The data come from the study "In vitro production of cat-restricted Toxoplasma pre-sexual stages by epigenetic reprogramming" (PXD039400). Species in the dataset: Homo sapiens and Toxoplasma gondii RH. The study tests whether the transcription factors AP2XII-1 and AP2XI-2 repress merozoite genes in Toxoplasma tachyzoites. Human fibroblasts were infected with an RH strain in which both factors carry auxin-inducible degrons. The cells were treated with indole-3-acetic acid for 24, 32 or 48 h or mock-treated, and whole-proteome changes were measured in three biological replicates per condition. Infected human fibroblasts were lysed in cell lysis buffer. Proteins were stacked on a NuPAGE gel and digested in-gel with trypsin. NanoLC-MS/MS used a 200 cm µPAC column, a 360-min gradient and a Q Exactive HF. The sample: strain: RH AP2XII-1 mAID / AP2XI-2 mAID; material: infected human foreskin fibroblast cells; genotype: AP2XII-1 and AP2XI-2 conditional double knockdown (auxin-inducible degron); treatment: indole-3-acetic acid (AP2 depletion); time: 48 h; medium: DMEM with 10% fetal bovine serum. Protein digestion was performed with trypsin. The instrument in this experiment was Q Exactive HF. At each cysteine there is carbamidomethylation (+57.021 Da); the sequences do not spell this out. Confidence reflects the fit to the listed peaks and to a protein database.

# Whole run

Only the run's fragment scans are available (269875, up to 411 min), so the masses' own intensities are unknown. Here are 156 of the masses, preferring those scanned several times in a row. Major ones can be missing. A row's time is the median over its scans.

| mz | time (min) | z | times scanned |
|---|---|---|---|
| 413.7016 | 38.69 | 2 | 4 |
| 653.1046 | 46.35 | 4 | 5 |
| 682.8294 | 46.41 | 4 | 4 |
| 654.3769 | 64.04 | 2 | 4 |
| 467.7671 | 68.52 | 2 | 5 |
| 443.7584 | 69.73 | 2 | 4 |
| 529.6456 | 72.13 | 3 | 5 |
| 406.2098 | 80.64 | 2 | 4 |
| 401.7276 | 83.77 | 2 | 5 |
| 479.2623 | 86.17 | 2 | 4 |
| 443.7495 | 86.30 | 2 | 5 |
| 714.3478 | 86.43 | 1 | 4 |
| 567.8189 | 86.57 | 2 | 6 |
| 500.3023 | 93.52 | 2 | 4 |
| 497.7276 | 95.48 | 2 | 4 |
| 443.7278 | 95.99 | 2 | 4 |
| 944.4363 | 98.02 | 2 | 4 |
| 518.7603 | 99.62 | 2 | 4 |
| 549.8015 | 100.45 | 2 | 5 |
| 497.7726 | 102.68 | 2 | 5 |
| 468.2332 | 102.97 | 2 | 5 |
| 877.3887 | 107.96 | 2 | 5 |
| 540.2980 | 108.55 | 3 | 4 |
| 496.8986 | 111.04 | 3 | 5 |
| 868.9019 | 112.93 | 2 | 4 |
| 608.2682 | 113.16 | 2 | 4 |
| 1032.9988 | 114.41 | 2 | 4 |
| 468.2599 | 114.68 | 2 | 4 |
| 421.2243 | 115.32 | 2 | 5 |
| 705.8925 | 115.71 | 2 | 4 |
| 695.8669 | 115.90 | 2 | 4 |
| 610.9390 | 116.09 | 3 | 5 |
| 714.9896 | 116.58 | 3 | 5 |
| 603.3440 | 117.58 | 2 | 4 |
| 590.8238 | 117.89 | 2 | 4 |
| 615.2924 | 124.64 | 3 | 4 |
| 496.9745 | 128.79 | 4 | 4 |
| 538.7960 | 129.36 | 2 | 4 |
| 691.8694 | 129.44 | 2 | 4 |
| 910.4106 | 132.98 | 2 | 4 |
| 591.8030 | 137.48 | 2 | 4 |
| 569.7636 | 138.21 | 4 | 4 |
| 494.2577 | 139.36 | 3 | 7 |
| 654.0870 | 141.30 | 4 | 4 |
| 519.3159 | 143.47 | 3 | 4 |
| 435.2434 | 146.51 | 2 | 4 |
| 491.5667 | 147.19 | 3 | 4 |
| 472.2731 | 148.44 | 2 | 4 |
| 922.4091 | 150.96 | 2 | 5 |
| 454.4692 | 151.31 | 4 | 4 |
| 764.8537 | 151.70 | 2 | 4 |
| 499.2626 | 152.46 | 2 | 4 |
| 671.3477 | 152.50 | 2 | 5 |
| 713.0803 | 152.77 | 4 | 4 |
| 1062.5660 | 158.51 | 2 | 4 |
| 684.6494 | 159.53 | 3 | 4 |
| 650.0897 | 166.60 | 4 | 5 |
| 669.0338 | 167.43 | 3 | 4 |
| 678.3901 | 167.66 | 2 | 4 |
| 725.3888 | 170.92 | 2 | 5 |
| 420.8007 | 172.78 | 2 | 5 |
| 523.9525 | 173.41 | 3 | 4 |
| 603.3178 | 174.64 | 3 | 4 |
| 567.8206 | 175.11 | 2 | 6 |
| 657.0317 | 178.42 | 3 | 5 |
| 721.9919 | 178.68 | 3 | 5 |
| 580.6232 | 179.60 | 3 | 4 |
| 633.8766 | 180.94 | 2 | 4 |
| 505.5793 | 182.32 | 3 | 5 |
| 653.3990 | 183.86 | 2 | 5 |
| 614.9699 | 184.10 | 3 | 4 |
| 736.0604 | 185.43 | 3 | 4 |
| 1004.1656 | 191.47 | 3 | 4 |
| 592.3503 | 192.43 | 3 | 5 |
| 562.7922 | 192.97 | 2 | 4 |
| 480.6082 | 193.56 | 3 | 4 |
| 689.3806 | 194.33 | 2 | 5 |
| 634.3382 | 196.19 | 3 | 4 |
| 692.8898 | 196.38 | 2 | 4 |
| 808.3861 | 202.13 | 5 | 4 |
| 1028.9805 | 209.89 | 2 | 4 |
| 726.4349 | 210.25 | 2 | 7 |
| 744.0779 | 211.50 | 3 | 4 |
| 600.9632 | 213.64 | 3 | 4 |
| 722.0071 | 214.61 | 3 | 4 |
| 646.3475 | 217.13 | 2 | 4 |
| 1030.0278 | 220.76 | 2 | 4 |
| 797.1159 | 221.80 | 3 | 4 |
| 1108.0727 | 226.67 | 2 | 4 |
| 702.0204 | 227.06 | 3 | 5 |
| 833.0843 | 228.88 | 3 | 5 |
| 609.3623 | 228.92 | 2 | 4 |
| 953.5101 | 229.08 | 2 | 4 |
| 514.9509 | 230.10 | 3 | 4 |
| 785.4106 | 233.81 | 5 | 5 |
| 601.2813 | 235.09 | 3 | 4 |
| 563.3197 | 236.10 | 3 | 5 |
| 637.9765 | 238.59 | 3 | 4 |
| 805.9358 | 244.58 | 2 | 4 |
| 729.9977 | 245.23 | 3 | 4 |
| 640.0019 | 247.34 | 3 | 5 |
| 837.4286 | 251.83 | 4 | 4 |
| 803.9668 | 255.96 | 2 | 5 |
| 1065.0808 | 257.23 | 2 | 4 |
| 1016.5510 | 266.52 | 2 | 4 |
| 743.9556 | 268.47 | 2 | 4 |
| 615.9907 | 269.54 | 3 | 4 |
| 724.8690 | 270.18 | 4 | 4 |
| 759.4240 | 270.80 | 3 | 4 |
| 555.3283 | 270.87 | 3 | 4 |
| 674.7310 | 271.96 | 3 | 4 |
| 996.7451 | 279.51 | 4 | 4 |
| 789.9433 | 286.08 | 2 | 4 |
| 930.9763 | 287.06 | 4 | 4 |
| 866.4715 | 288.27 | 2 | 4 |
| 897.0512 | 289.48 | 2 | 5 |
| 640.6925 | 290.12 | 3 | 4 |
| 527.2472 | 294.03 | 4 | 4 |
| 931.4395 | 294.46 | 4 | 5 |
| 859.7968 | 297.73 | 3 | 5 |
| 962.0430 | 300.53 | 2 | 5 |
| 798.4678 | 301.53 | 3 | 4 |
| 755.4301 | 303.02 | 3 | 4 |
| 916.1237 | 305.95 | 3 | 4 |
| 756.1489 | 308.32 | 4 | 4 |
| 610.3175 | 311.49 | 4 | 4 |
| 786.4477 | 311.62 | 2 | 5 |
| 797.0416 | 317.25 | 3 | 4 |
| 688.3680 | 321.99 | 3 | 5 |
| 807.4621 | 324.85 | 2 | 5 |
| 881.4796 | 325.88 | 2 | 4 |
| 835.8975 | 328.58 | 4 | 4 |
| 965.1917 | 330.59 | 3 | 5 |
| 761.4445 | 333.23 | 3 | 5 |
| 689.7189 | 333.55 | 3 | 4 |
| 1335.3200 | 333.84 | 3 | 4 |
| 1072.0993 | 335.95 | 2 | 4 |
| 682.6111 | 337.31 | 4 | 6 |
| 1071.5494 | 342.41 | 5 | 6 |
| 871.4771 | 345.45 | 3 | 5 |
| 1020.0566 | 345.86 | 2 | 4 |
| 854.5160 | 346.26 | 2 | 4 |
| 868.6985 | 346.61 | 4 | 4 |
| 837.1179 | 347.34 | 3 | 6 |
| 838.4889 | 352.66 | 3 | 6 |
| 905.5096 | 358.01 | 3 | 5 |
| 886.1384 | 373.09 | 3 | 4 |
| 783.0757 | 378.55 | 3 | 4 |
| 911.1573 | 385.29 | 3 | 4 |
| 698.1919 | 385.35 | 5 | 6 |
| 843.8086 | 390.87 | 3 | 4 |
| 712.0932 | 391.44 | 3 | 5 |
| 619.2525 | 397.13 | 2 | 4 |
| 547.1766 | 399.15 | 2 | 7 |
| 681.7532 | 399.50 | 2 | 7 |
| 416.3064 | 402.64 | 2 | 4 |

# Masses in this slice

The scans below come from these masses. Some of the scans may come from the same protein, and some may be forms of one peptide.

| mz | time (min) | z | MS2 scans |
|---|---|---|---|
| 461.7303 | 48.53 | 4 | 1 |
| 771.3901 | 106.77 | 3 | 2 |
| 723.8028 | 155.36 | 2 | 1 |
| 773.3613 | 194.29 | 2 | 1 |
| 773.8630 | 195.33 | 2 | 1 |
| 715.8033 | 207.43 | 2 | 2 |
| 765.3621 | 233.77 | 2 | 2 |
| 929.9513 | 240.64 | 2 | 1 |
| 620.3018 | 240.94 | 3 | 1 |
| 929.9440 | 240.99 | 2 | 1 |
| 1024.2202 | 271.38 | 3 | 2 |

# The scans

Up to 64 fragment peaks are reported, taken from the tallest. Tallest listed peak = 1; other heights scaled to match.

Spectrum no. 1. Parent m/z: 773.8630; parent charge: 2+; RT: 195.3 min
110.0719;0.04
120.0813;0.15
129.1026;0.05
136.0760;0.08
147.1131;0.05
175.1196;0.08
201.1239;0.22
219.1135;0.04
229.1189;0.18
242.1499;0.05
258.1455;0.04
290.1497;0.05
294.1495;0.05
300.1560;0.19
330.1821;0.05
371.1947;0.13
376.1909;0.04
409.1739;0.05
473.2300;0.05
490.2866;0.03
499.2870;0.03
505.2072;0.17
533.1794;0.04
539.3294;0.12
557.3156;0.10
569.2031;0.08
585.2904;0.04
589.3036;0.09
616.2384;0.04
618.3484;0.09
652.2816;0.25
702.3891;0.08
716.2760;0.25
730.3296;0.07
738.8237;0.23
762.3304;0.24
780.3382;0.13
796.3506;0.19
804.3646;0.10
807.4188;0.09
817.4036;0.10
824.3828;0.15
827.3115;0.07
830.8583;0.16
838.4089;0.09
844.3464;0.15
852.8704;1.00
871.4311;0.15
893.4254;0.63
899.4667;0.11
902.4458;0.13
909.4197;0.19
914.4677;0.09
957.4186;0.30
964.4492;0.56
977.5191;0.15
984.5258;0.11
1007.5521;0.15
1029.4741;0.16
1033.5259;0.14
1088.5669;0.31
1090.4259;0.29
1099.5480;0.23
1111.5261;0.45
Putative IDs:
* DIAAFALQFCDM[Oxidation]K picked at isotope +1, probability 99%
Source protein: phosphoglucomutase (alpha-D-glucose-1,6-bisphosphate-dependent) (BN1205_033350, A0A0F7USE7, Toxoplasma gondii)
Peak assignments:
120.08: imm. F
129.10: y1-H2O
147.11: y1
201.12: a2
229.12: b2
290.15: int. AAF
294.15: y2
300.16: b3
371.19: b4
409.17: y3
505.21: y4-CH4SO
569.20: y4
589.30: b6
652.28: y5-CH4SO
702.39: b7
716.28: y5
780.34: y6-CH4SO
827.31: y6-NH3
844.35: y6
893.43: y7-CH4SO
957.42: y7
977.52: b9
1111.53: y9-CH4SO

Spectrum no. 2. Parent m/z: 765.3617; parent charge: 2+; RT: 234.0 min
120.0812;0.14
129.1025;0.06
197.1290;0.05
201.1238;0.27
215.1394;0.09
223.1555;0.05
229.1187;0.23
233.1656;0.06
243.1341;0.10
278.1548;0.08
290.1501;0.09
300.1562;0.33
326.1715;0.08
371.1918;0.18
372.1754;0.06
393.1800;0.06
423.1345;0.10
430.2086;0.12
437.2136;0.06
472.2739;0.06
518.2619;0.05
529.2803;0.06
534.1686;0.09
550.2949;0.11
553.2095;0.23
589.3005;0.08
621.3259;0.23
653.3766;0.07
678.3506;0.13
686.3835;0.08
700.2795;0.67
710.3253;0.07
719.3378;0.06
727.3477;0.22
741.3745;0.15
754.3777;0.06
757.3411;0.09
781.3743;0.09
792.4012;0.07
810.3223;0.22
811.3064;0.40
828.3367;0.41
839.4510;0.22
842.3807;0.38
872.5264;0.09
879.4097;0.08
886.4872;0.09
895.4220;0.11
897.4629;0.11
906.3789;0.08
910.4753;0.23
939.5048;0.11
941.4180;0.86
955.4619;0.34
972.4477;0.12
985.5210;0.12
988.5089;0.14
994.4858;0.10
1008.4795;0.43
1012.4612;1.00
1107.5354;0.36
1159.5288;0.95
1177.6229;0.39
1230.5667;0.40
Putative IDs:
* DIAAFALQFCDMK, probability 99%
Source protein: phosphoglucomutase (alpha-D-glucose-1,6-bisphosphate-dependent) (BN1205_033350, A0A0F7USE7, Toxoplasma gondii)
Peak assignments:
120.08: imm. F
129.10: y1-H2O
201.12: a2
229.12: b2
278.15: y2
290.15: int. AAF
300.16: b3
371.19: b4
393.18: y3
423.13: int. FCD
518.26: b5
553.21: y4
589.30: b6
700.28: y5
810.32: y6-H2O
811.31: y6-NH3
828.34: y6
941.42: y7
1012.46: y8
1159.53: y9
1230.57: y10

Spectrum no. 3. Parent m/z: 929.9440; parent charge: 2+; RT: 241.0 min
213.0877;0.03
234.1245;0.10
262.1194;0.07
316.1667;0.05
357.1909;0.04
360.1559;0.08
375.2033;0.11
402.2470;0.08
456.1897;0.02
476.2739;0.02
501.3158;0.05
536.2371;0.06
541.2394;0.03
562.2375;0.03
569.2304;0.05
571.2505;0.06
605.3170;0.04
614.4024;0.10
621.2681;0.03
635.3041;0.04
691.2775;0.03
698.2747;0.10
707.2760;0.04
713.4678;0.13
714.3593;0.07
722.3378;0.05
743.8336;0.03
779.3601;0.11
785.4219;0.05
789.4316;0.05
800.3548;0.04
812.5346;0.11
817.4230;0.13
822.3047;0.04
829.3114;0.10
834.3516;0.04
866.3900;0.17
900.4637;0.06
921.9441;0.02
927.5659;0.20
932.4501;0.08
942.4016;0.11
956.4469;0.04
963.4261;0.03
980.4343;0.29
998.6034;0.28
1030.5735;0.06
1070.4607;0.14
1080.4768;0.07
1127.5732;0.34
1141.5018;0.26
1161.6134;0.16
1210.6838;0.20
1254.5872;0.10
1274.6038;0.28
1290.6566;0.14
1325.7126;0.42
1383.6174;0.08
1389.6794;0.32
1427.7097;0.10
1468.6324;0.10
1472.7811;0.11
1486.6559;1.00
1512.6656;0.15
Putative IDs:
* DSASAHEMLQALEELSK, probability 90%
Source protein: phosphoglucomutase (alpha-D-glucose-1,6-bisphosphate-dependent) (BN1205_033350, A0A0F7USE7, Toxoplasma gondii)
Peak assignments:
476.27: y4
541.24: a6
562.24: b11-H2O++
569.23: b6
571.25: b11++
605.32: y5
698.27: b7
714.36: y12++
789.43: y7
829.31: b8
900.46: y8-NH3
942.40: b9
1030.57: y9
1070.46: b10
1141.50: b11
1161.61: y10
1254.59: b12
1290.66: y11
1383.62: b13
1427.71: y12
1512.67: b14
Probable co-eluting peptide: NFLPDFFNSGSVEEMK (2+, m/z 930.93): b2 262.12, b3 375.20, y4 536.24, y5 635.30, y6 722.34, y7 779.36, y8 866.39, y9 980.43, y13 1486.66

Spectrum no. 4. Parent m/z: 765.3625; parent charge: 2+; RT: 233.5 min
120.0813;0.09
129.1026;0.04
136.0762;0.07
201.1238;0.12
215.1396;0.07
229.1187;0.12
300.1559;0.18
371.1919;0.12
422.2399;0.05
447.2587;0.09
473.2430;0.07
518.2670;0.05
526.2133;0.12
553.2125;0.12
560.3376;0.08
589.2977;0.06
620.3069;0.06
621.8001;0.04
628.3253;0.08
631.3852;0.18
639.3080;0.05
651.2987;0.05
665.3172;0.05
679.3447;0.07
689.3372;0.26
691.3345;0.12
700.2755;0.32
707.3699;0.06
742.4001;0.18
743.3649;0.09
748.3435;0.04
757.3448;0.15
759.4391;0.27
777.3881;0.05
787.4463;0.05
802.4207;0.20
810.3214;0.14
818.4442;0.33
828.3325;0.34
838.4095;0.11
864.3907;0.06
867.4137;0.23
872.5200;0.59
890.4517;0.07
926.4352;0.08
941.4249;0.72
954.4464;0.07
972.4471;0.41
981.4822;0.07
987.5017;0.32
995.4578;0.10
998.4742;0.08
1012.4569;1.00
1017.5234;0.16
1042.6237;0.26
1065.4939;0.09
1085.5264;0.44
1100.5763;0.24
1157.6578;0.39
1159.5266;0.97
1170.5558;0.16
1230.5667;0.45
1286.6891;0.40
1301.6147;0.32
The same precursor as scan 2. Recurring here: scan 2's b6, y4, y5, y6, y7, y8, y9 and y10.
Putative IDs:
* DIAAFALQFCDMK, probability 99%
Source protein: phosphoglucomutase (alpha-D-glucose-1,6-bisphosphate-dependent) (BN1205_033350, A0A0F7USE7, Toxoplasma gondii)
Peak assignments:
120.08: imm. F
129.10: y1-H2O
201.12: a2
229.12: b2
300.16: b3
371.19: b4
518.27: b5
553.21: y4
589.30: b6
651.30: y11++
700.28: y5
810.32: y6-H2O
828.33: y6
941.42: y7
1012.46: y8
1159.53: y9
1230.57: y10
1301.61: y11

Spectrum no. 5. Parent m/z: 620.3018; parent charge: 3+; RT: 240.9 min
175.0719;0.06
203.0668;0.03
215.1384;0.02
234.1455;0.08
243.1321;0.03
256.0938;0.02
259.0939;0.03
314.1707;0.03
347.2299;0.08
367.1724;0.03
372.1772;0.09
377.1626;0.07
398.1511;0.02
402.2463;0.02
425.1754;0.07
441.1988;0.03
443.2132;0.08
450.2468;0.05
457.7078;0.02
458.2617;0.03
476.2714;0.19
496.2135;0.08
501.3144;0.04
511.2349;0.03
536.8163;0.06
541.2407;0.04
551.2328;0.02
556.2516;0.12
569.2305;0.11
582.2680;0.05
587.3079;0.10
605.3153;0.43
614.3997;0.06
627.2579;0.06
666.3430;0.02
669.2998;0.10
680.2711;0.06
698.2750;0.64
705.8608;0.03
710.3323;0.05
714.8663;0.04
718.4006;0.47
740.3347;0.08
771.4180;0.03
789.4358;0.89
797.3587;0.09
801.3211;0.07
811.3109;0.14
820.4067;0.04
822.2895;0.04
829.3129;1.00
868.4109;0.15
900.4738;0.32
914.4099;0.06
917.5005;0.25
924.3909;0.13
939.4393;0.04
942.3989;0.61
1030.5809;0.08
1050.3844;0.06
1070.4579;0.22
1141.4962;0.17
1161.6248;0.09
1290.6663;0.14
Same neutral mass as scan 3, in a different charge state and at about the same time. The peaks in common include scan 3's b10, b11, y4, y5, y7, y9, y10 and y11.
Putative IDs:
* DSASAHEMLQALEELSK, probability 99%
Source protein: phosphoglucomutase (alpha-D-glucose-1,6-bisphosphate-dependent) (BN1205_033350, A0A0F7USE7, Toxoplasma gondii)
Peak assignments:
175.07: a2
203.07: b2
215.14: int. LE-CO
234.15: y2
243.13: int. LE
256.09: b3-H2O
259.09: int. EE
314.17: int. ALE
347.23: y3
367.17: int. ASAH
372.18: int. LEE
398.15: int. HEM
425.18: int. SAHE
443.21: int. ALEE
450.25: y8-H2O++
458.26: y4-H2O
476.27: y4
511.23: int. HEML
541.24: a6
569.23: b6
587.31: y5-H2O
605.32: y5
680.27: b7-H2O
698.28: b7
718.40: y6
789.44: y7
801.32: a8
811.31: b8-H2O
820.41: y15-NH3++
829.31: b8
900.47: y8-NH3
914.41: a9
917.50: y8
924.39: b9-H2O
942.40: b9
1030.58: y9
1070.46: b10
1141.50: b11
1161.62: y10
1290.67: y11

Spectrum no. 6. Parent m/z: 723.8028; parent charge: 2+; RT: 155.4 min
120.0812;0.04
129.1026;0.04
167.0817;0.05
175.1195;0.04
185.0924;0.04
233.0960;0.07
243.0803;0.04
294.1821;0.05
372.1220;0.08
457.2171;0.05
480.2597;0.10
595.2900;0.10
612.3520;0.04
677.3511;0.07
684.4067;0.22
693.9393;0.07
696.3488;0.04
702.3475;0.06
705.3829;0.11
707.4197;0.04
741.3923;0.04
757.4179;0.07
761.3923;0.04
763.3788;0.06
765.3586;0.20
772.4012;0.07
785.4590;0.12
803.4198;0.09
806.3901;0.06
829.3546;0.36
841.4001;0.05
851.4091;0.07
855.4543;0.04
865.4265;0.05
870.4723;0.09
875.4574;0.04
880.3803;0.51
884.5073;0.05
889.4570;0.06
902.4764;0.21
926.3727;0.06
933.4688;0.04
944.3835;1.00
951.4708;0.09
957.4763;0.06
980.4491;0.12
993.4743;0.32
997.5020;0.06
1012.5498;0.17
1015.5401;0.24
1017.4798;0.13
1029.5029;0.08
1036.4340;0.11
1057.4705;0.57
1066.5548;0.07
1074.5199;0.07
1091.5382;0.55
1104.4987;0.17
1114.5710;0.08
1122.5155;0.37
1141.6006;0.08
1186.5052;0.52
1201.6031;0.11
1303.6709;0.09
Putative IDs:
* EMEIDSM[Oxidation]DWFK, probability 99%
Source protein: phosphoglucomutase (alpha-D-glucose-1,6-bisphosphate-dependent) (BN1205_033350, A0A0F7USE7, Toxoplasma gondii)
Peak assignments:
120.08: imm. F
129.10: y1-H2O
233.10: a2
243.08: b2-H2O
294.18: y2
372.12: b3-H2O
480.26: y3
595.29: y4
765.36: y6-CH4SO
829.35: y6
880.38: y7-CH4SO
926.37: y7-H2O
944.38: y7
993.47: y8-CH4SO
1057.47: y8
1122.52: y9-CH4SO
1186.51: y9

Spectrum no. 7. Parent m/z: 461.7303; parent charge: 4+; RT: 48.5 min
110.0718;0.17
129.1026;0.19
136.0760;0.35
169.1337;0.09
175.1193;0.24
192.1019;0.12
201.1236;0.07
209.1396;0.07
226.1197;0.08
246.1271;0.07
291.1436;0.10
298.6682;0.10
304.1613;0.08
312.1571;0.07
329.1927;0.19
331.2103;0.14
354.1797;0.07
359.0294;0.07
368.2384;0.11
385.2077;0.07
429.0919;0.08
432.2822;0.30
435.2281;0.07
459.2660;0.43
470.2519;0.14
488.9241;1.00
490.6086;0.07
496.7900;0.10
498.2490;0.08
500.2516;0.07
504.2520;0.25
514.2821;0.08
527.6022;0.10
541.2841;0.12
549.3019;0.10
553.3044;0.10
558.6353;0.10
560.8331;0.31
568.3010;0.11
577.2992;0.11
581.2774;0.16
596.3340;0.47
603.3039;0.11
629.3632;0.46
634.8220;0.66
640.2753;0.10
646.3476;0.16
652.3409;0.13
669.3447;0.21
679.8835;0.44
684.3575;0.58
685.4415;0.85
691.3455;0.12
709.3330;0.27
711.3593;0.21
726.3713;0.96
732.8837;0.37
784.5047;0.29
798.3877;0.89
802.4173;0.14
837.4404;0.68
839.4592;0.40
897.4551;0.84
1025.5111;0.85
Putative IDs:
* YTDPVDKQVSDHQGVR, probability 99%
Source protein: phosphoglucomutase (alpha-D-glucose-1,6-bisphosphate-dependent) (BN1205_033350, A0A0F7USE7, Toxoplasma gondii)
Peak assignments:
110.07: imm. H
136.08: imm. Y
175.12: y1
298.67: y5++
312.16: int. DPV
331.21: y3
385.21: y10+++
459.27: y4
488.92: y13+++
504.25: y9-H2O++
568.30: y10-H2O++
596.33: y5
634.82: y11++
684.36: y12++
711.36: y6
732.88: y13++
798.39: y7
897.46: y8
1025.51: y9

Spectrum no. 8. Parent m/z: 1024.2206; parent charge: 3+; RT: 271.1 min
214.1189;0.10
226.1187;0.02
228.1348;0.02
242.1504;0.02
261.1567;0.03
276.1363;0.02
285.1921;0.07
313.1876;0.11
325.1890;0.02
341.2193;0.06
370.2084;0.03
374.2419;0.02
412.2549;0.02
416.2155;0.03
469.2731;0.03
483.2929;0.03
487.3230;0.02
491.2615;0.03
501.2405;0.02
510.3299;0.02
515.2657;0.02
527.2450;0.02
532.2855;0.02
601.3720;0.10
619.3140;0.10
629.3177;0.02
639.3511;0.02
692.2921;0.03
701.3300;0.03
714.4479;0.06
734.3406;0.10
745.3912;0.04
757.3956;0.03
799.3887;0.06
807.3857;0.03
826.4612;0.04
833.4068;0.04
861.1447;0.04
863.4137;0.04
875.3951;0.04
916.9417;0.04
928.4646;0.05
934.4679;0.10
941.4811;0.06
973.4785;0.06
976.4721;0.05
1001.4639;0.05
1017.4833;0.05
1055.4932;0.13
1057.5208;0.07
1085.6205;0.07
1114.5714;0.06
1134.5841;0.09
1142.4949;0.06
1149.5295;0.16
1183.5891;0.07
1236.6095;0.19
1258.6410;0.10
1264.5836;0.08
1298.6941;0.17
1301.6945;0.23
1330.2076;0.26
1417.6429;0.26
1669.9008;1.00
Putative IDs:
* AAAVVGINSETIM[Oxidation]KPASISEEELLNLINK, probability 90%
Source protein: Bifunctional methylenetetrahydrofolate dehydrogenase/cyclohydrolase, mitochondrial (MTHFD2, P13995, Homo sapiens)
Peak assignments:
214.12: b3
228.13: int. IN
242.15: int. AAV
261.16: y2
276.14: int. M[Oxidation]K
285.19: a4
313.19: b4
341.22: int. LLN
374.24: y3
412.25: b5
469.27: b6
487.32: y4
601.37: y5
714.45: y6
826.46: y15-H2O++
1085.62: y9
1301.69: y11
1330.21: y24++
1669.90: y15

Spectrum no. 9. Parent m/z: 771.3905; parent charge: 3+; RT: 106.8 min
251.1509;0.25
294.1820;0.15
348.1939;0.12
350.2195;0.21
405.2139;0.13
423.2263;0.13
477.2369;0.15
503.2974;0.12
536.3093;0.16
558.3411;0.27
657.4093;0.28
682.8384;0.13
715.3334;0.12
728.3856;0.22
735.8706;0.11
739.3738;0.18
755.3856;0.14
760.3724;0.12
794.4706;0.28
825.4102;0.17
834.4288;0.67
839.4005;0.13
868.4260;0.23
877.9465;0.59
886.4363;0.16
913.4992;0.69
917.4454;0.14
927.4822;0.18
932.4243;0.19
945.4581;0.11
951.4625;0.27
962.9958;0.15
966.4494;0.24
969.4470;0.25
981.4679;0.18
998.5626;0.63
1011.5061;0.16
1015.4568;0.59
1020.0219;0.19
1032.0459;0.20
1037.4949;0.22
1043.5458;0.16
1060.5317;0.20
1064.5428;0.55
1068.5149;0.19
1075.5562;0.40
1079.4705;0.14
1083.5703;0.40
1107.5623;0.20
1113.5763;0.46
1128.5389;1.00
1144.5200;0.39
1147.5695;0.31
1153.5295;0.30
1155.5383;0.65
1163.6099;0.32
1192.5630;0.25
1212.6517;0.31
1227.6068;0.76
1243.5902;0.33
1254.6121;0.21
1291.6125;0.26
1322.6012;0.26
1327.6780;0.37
Putative IDs:
* ICNAVSPDKDVDGFHVINVGR, probability 99%
Source protein: Bifunctional methylenetetrahydrofolate dehydrogenase/cyclohydrolase, mitochondrial (MTHFD2, P13995, Homo sapiens)
Peak assignments:
350.22: int. HVI
558.34: y5
657.41: y6
728.39: y13++
794.47: y7
825.41: y15-H2O++
834.43: y15++
877.95: y16++
927.48: y17++
963.00: y18++
998.56: y9
1011.51: y19-NH3++
1020.02: y19++
1060.53: b20-H2O++
1113.58: y10
1212.65: y11
1327.68: y12

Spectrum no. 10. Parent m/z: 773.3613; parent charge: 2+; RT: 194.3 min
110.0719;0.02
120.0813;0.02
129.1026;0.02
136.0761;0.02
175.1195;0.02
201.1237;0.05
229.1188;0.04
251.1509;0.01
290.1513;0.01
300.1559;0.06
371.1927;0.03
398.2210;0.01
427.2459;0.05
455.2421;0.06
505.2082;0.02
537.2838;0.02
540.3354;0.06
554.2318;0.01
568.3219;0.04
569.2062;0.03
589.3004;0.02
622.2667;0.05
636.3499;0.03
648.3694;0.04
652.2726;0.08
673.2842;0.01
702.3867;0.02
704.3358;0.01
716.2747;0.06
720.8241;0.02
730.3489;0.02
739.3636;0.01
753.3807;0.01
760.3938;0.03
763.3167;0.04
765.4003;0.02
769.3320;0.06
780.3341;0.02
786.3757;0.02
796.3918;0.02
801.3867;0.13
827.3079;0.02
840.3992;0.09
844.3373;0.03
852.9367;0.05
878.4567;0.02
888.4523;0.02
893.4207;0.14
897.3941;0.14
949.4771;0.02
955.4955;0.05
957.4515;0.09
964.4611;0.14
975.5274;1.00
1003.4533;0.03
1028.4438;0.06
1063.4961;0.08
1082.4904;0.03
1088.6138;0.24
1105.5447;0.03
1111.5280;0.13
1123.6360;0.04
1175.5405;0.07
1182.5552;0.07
Against scan 4, the neutral mass is about 16.00 Da heavier. The peaks in common include that scan's b2, b3, b4 and b6. Shifted by that mass: scan 4's y4 to 569.21, y5 to 716.27, y6 to 844.34, y8 to 1028.44.
Putative IDs:
* DIAAFALQFCDM[Oxidation]K, probability 90%
Source protein: phosphoglucomutase (alpha-D-glucose-1,6-bisphosphate-dependent) (BN1205_033350, A0A0F7USE7, Toxoplasma gondii)
Peak assignments:
120.08: imm. F
129.10: y1-H2O
201.12: a2
229.12: b2
300.16: b3
371.19: b4
505.21: y4-CH4SO
569.21: y4
589.30: b6
652.27: y5-CH4SO
702.39: b7
716.27: y5
780.33: y6-CH4SO
827.31: y6-NH3
844.34: y6
893.42: y7-CH4SO
964.46: y8-CH4SO
1028.44: y8
1111.53: y9-CH4SO
Probable co-eluting peptide: LGFHLPLEVAYQR (2+, m/z 771.93): y1 175.12, b4 455.24, b5 568.32, y5 636.35, y8 975.53, y9 1088.61

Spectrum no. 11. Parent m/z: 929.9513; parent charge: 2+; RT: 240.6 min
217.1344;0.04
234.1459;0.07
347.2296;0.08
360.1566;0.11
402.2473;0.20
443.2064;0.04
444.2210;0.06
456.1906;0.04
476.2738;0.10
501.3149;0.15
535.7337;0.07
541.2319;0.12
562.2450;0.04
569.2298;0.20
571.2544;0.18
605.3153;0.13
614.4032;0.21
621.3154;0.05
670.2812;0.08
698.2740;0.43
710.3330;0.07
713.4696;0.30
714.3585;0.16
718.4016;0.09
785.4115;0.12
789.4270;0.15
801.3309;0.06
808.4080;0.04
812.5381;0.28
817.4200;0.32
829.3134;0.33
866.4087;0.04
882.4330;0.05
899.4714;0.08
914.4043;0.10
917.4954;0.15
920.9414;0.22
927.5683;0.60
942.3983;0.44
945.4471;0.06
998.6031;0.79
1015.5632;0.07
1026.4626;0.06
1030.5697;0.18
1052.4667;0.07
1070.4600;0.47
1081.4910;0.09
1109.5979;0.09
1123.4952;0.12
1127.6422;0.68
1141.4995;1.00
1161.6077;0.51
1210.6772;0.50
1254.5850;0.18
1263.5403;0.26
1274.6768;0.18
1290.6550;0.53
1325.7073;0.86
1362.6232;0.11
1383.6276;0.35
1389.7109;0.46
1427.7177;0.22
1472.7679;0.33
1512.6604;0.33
Same neutral mass as scan 5, at another charge and at about the same time. The peaks in common include that scan's y4, y5, y6, y7, y8, y9, y10 and y11.
Putative IDs:
* DSASAHEMLQALEELSK, probability 99%
Source protein: phosphoglucomutase (alpha-D-glucose-1,6-bisphosphate-dependent) (BN1205_033350, A0A0F7USE7, Toxoplasma gondii)
Peak assignments:
234.15: y2
347.23: y3
476.27: y4
535.73: b10++
562.25: b11-H2O++
569.23: b6
571.25: b11++
605.32: y5
670.28: a7
698.27: b7
714.36: y12++
718.40: y6
789.43: y7
829.31: b8
899.47: y8-H2O
914.40: a9
917.50: y8
920.94: prec-H2O++
942.40: b9
1030.57: y9
1052.47: b10-H2O
1070.46: b10
1123.50: b11-H2O
1141.50: b11
1161.61: y10
1254.59: b12
1290.66: y11
1383.63: b13
1427.72: y12
1512.66: b14

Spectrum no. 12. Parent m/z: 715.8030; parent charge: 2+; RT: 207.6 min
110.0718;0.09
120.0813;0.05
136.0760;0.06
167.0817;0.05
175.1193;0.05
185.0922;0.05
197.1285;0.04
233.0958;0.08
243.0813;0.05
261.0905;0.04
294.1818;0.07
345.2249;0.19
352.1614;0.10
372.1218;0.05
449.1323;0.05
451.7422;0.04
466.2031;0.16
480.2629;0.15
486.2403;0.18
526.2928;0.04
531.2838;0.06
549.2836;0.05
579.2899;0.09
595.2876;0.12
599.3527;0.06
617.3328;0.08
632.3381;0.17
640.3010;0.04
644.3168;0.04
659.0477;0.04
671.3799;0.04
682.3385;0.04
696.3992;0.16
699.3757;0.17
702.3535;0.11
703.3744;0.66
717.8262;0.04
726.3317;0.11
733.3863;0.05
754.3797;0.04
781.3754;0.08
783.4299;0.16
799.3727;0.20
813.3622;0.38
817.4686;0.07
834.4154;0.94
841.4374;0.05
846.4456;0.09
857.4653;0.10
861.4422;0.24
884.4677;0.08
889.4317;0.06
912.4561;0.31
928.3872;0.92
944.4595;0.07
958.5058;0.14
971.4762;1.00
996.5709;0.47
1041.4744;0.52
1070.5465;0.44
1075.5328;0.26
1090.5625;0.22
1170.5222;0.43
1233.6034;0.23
Compared with scan 6, this peptide measures about 16.00 Da lighter. The peaks in common include that scan's y2, y3 and y4. Shifted by that mass: that scan's y6 to 813.36, y7 to 928.39, y8 to 1041.47, y9 to 1170.52.
Putative IDs:
* EMEIDSMDWFK, probability 99%
Source protein: phosphoglucomutase (alpha-D-glucose-1,6-bisphosphate-dependent) (BN1205_033350, A0A0F7USE7, Toxoplasma gondii)
Peak assignments:
120.08: imm. F
233.10: a2
243.08: b2-H2O
261.09: b2
294.18: y2
372.12: b3-H2O
449.13: int. DSMD
480.26: y3
595.29: y4
726.33: y5
813.36: y6
928.39: y7
1041.47: y8
1170.52: y9
Probable co-eluting peptide: DVHNIYGLYVHMATADGLR (3+, m/z 715.70): y1 175.12, y3 345.22, b3 352.16, b4 466.20, b5 579.29, y6 632.34, y7 703.37, b7 799.37, y8 834.42, b8 912.46, y9 971.48, y10 1070.55, y11 1233.60

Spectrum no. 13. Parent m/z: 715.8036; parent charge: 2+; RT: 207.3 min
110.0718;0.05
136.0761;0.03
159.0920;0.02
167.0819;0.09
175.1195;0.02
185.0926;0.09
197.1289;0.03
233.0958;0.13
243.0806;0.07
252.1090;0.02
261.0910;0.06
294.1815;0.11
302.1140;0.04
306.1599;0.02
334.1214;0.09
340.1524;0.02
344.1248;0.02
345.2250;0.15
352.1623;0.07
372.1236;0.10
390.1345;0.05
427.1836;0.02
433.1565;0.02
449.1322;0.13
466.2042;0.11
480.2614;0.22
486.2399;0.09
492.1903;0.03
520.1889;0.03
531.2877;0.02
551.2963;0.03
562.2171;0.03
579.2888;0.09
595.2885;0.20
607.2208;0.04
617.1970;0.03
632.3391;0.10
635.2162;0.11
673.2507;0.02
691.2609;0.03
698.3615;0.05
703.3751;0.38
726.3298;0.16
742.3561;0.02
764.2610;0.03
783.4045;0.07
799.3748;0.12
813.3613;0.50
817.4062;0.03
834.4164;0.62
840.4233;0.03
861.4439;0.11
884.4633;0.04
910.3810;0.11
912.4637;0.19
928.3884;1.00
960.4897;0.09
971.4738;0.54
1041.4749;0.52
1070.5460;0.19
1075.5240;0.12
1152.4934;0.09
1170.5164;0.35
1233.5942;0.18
Same precursor as scan 12 and at about the same time. The peaks in common include that scan's y2, y3, y4, y5, y6, y7, y8 and y9.
Putative IDs:
* EMEIDSMDWFK, probability 99%
Source protein: phosphoglucomutase (alpha-D-glucose-1,6-bisphosphate-dependent) (BN1205_033350, A0A0F7USE7, Toxoplasma gondii)
Peak assignments:
159.09: imm. W
233.10: a2
243.08: b2-H2O
261.09: b2
294.18: y2
302.11: int. DW
372.12: b3-H2O
390.13: b3
433.16: int. MDW
449.13: int. DSMD
480.26: y3
520.19: int. SMDW
595.29: y4
726.33: y5
813.36: y6
910.38: y7-H2O
928.39: y7
1041.47: y8
1170.52: y9
Probable co-eluting peptide: DVHNIYGLYVHMATADGLR (3+, m/z 715.69): y1 175.12, y3 345.23, b3 352.16, b4 466.20, y5 531.29, b5 579.29, y6 632.34, y7 703.38, b6 742.36, b7 799.37, y8 834.42, b8 912.46, y9 971.47, y10 1070.55, b9 1075.52

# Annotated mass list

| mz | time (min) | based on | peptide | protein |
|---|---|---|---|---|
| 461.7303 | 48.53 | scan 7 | YTDPVDKQVSDHQGVR | phosphoglucomutase (alpha-D-glucose-1,6-bisphosphate-dependent) (A0A0F7USE7) |
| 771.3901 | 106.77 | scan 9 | ICNAVSPDKDVDGFHVINVGR | MTHFD2 |
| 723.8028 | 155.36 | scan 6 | EMEIDSM[Oxidation]DWFK | phosphoglucomutase (alpha-D-glucose-1,6-bisphosphate-dependent) (A0A0F7USE7) |
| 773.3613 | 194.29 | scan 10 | DIAAFALQFCDM[Oxidation]K | phosphoglucomutase (alpha-D-glucose-1,6-bisphosphate-dependent) (A0A0F7USE7) |
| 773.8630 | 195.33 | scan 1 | DIAAFALQFCDM[Oxidation]K picked at isotope +1 | phosphoglucomutase (alpha-D-glucose-1,6-bisphosphate-dependent) (A0A0F7USE7) |
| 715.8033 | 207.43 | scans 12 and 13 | EMEIDSMDWFK | phosphoglucomutase (alpha-D-glucose-1,6-bisphosphate-dependent) (A0A0F7USE7) |
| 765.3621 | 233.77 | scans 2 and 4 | DIAAFALQFCDMK | phosphoglucomutase (alpha-D-glucose-1,6-bisphosphate-dependent) (A0A0F7USE7) |
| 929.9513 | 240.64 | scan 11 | DSASAHEMLQALEELSK | phosphoglucomutase (alpha-D-glucose-1,6-bisphosphate-dependent) (A0A0F7USE7) |
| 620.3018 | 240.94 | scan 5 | DSASAHEMLQALEELSK | phosphoglucomutase (alpha-D-glucose-1,6-bisphosphate-dependent) (A0A0F7USE7) |
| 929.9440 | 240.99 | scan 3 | DSASAHEMLQALEELSK | phosphoglucomutase (alpha-D-glucose-1,6-bisphosphate-dependent) (A0A0F7USE7) |
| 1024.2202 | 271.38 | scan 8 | AAAVVGINSETIM[Oxidation]KPASISEEELLNLINK | MTHFD2 |

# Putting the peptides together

- Scans 1, 2, 3, 4, 5, 6, 7, 10, 11, 12 and 13: 4 peptides of phosphoglucomutase (alpha-D-glucose-1,6-bisphosphate-dependent) (BN1205_033350, A0A0F7USE7, Toxoplasma gondii). These scans cover residues 503-519, 540-566 and 613-625 of its 637 residues.
- Scans 8 and 9: 2 peptides of Bifunctional methylenetetrahydrofolate dehydrogenase/cyclohydrolase, mitochondrial (MTHFD2, P13995, Homo sapiens). These scans cover residues 91-119 and 144-164 of its 350 residues.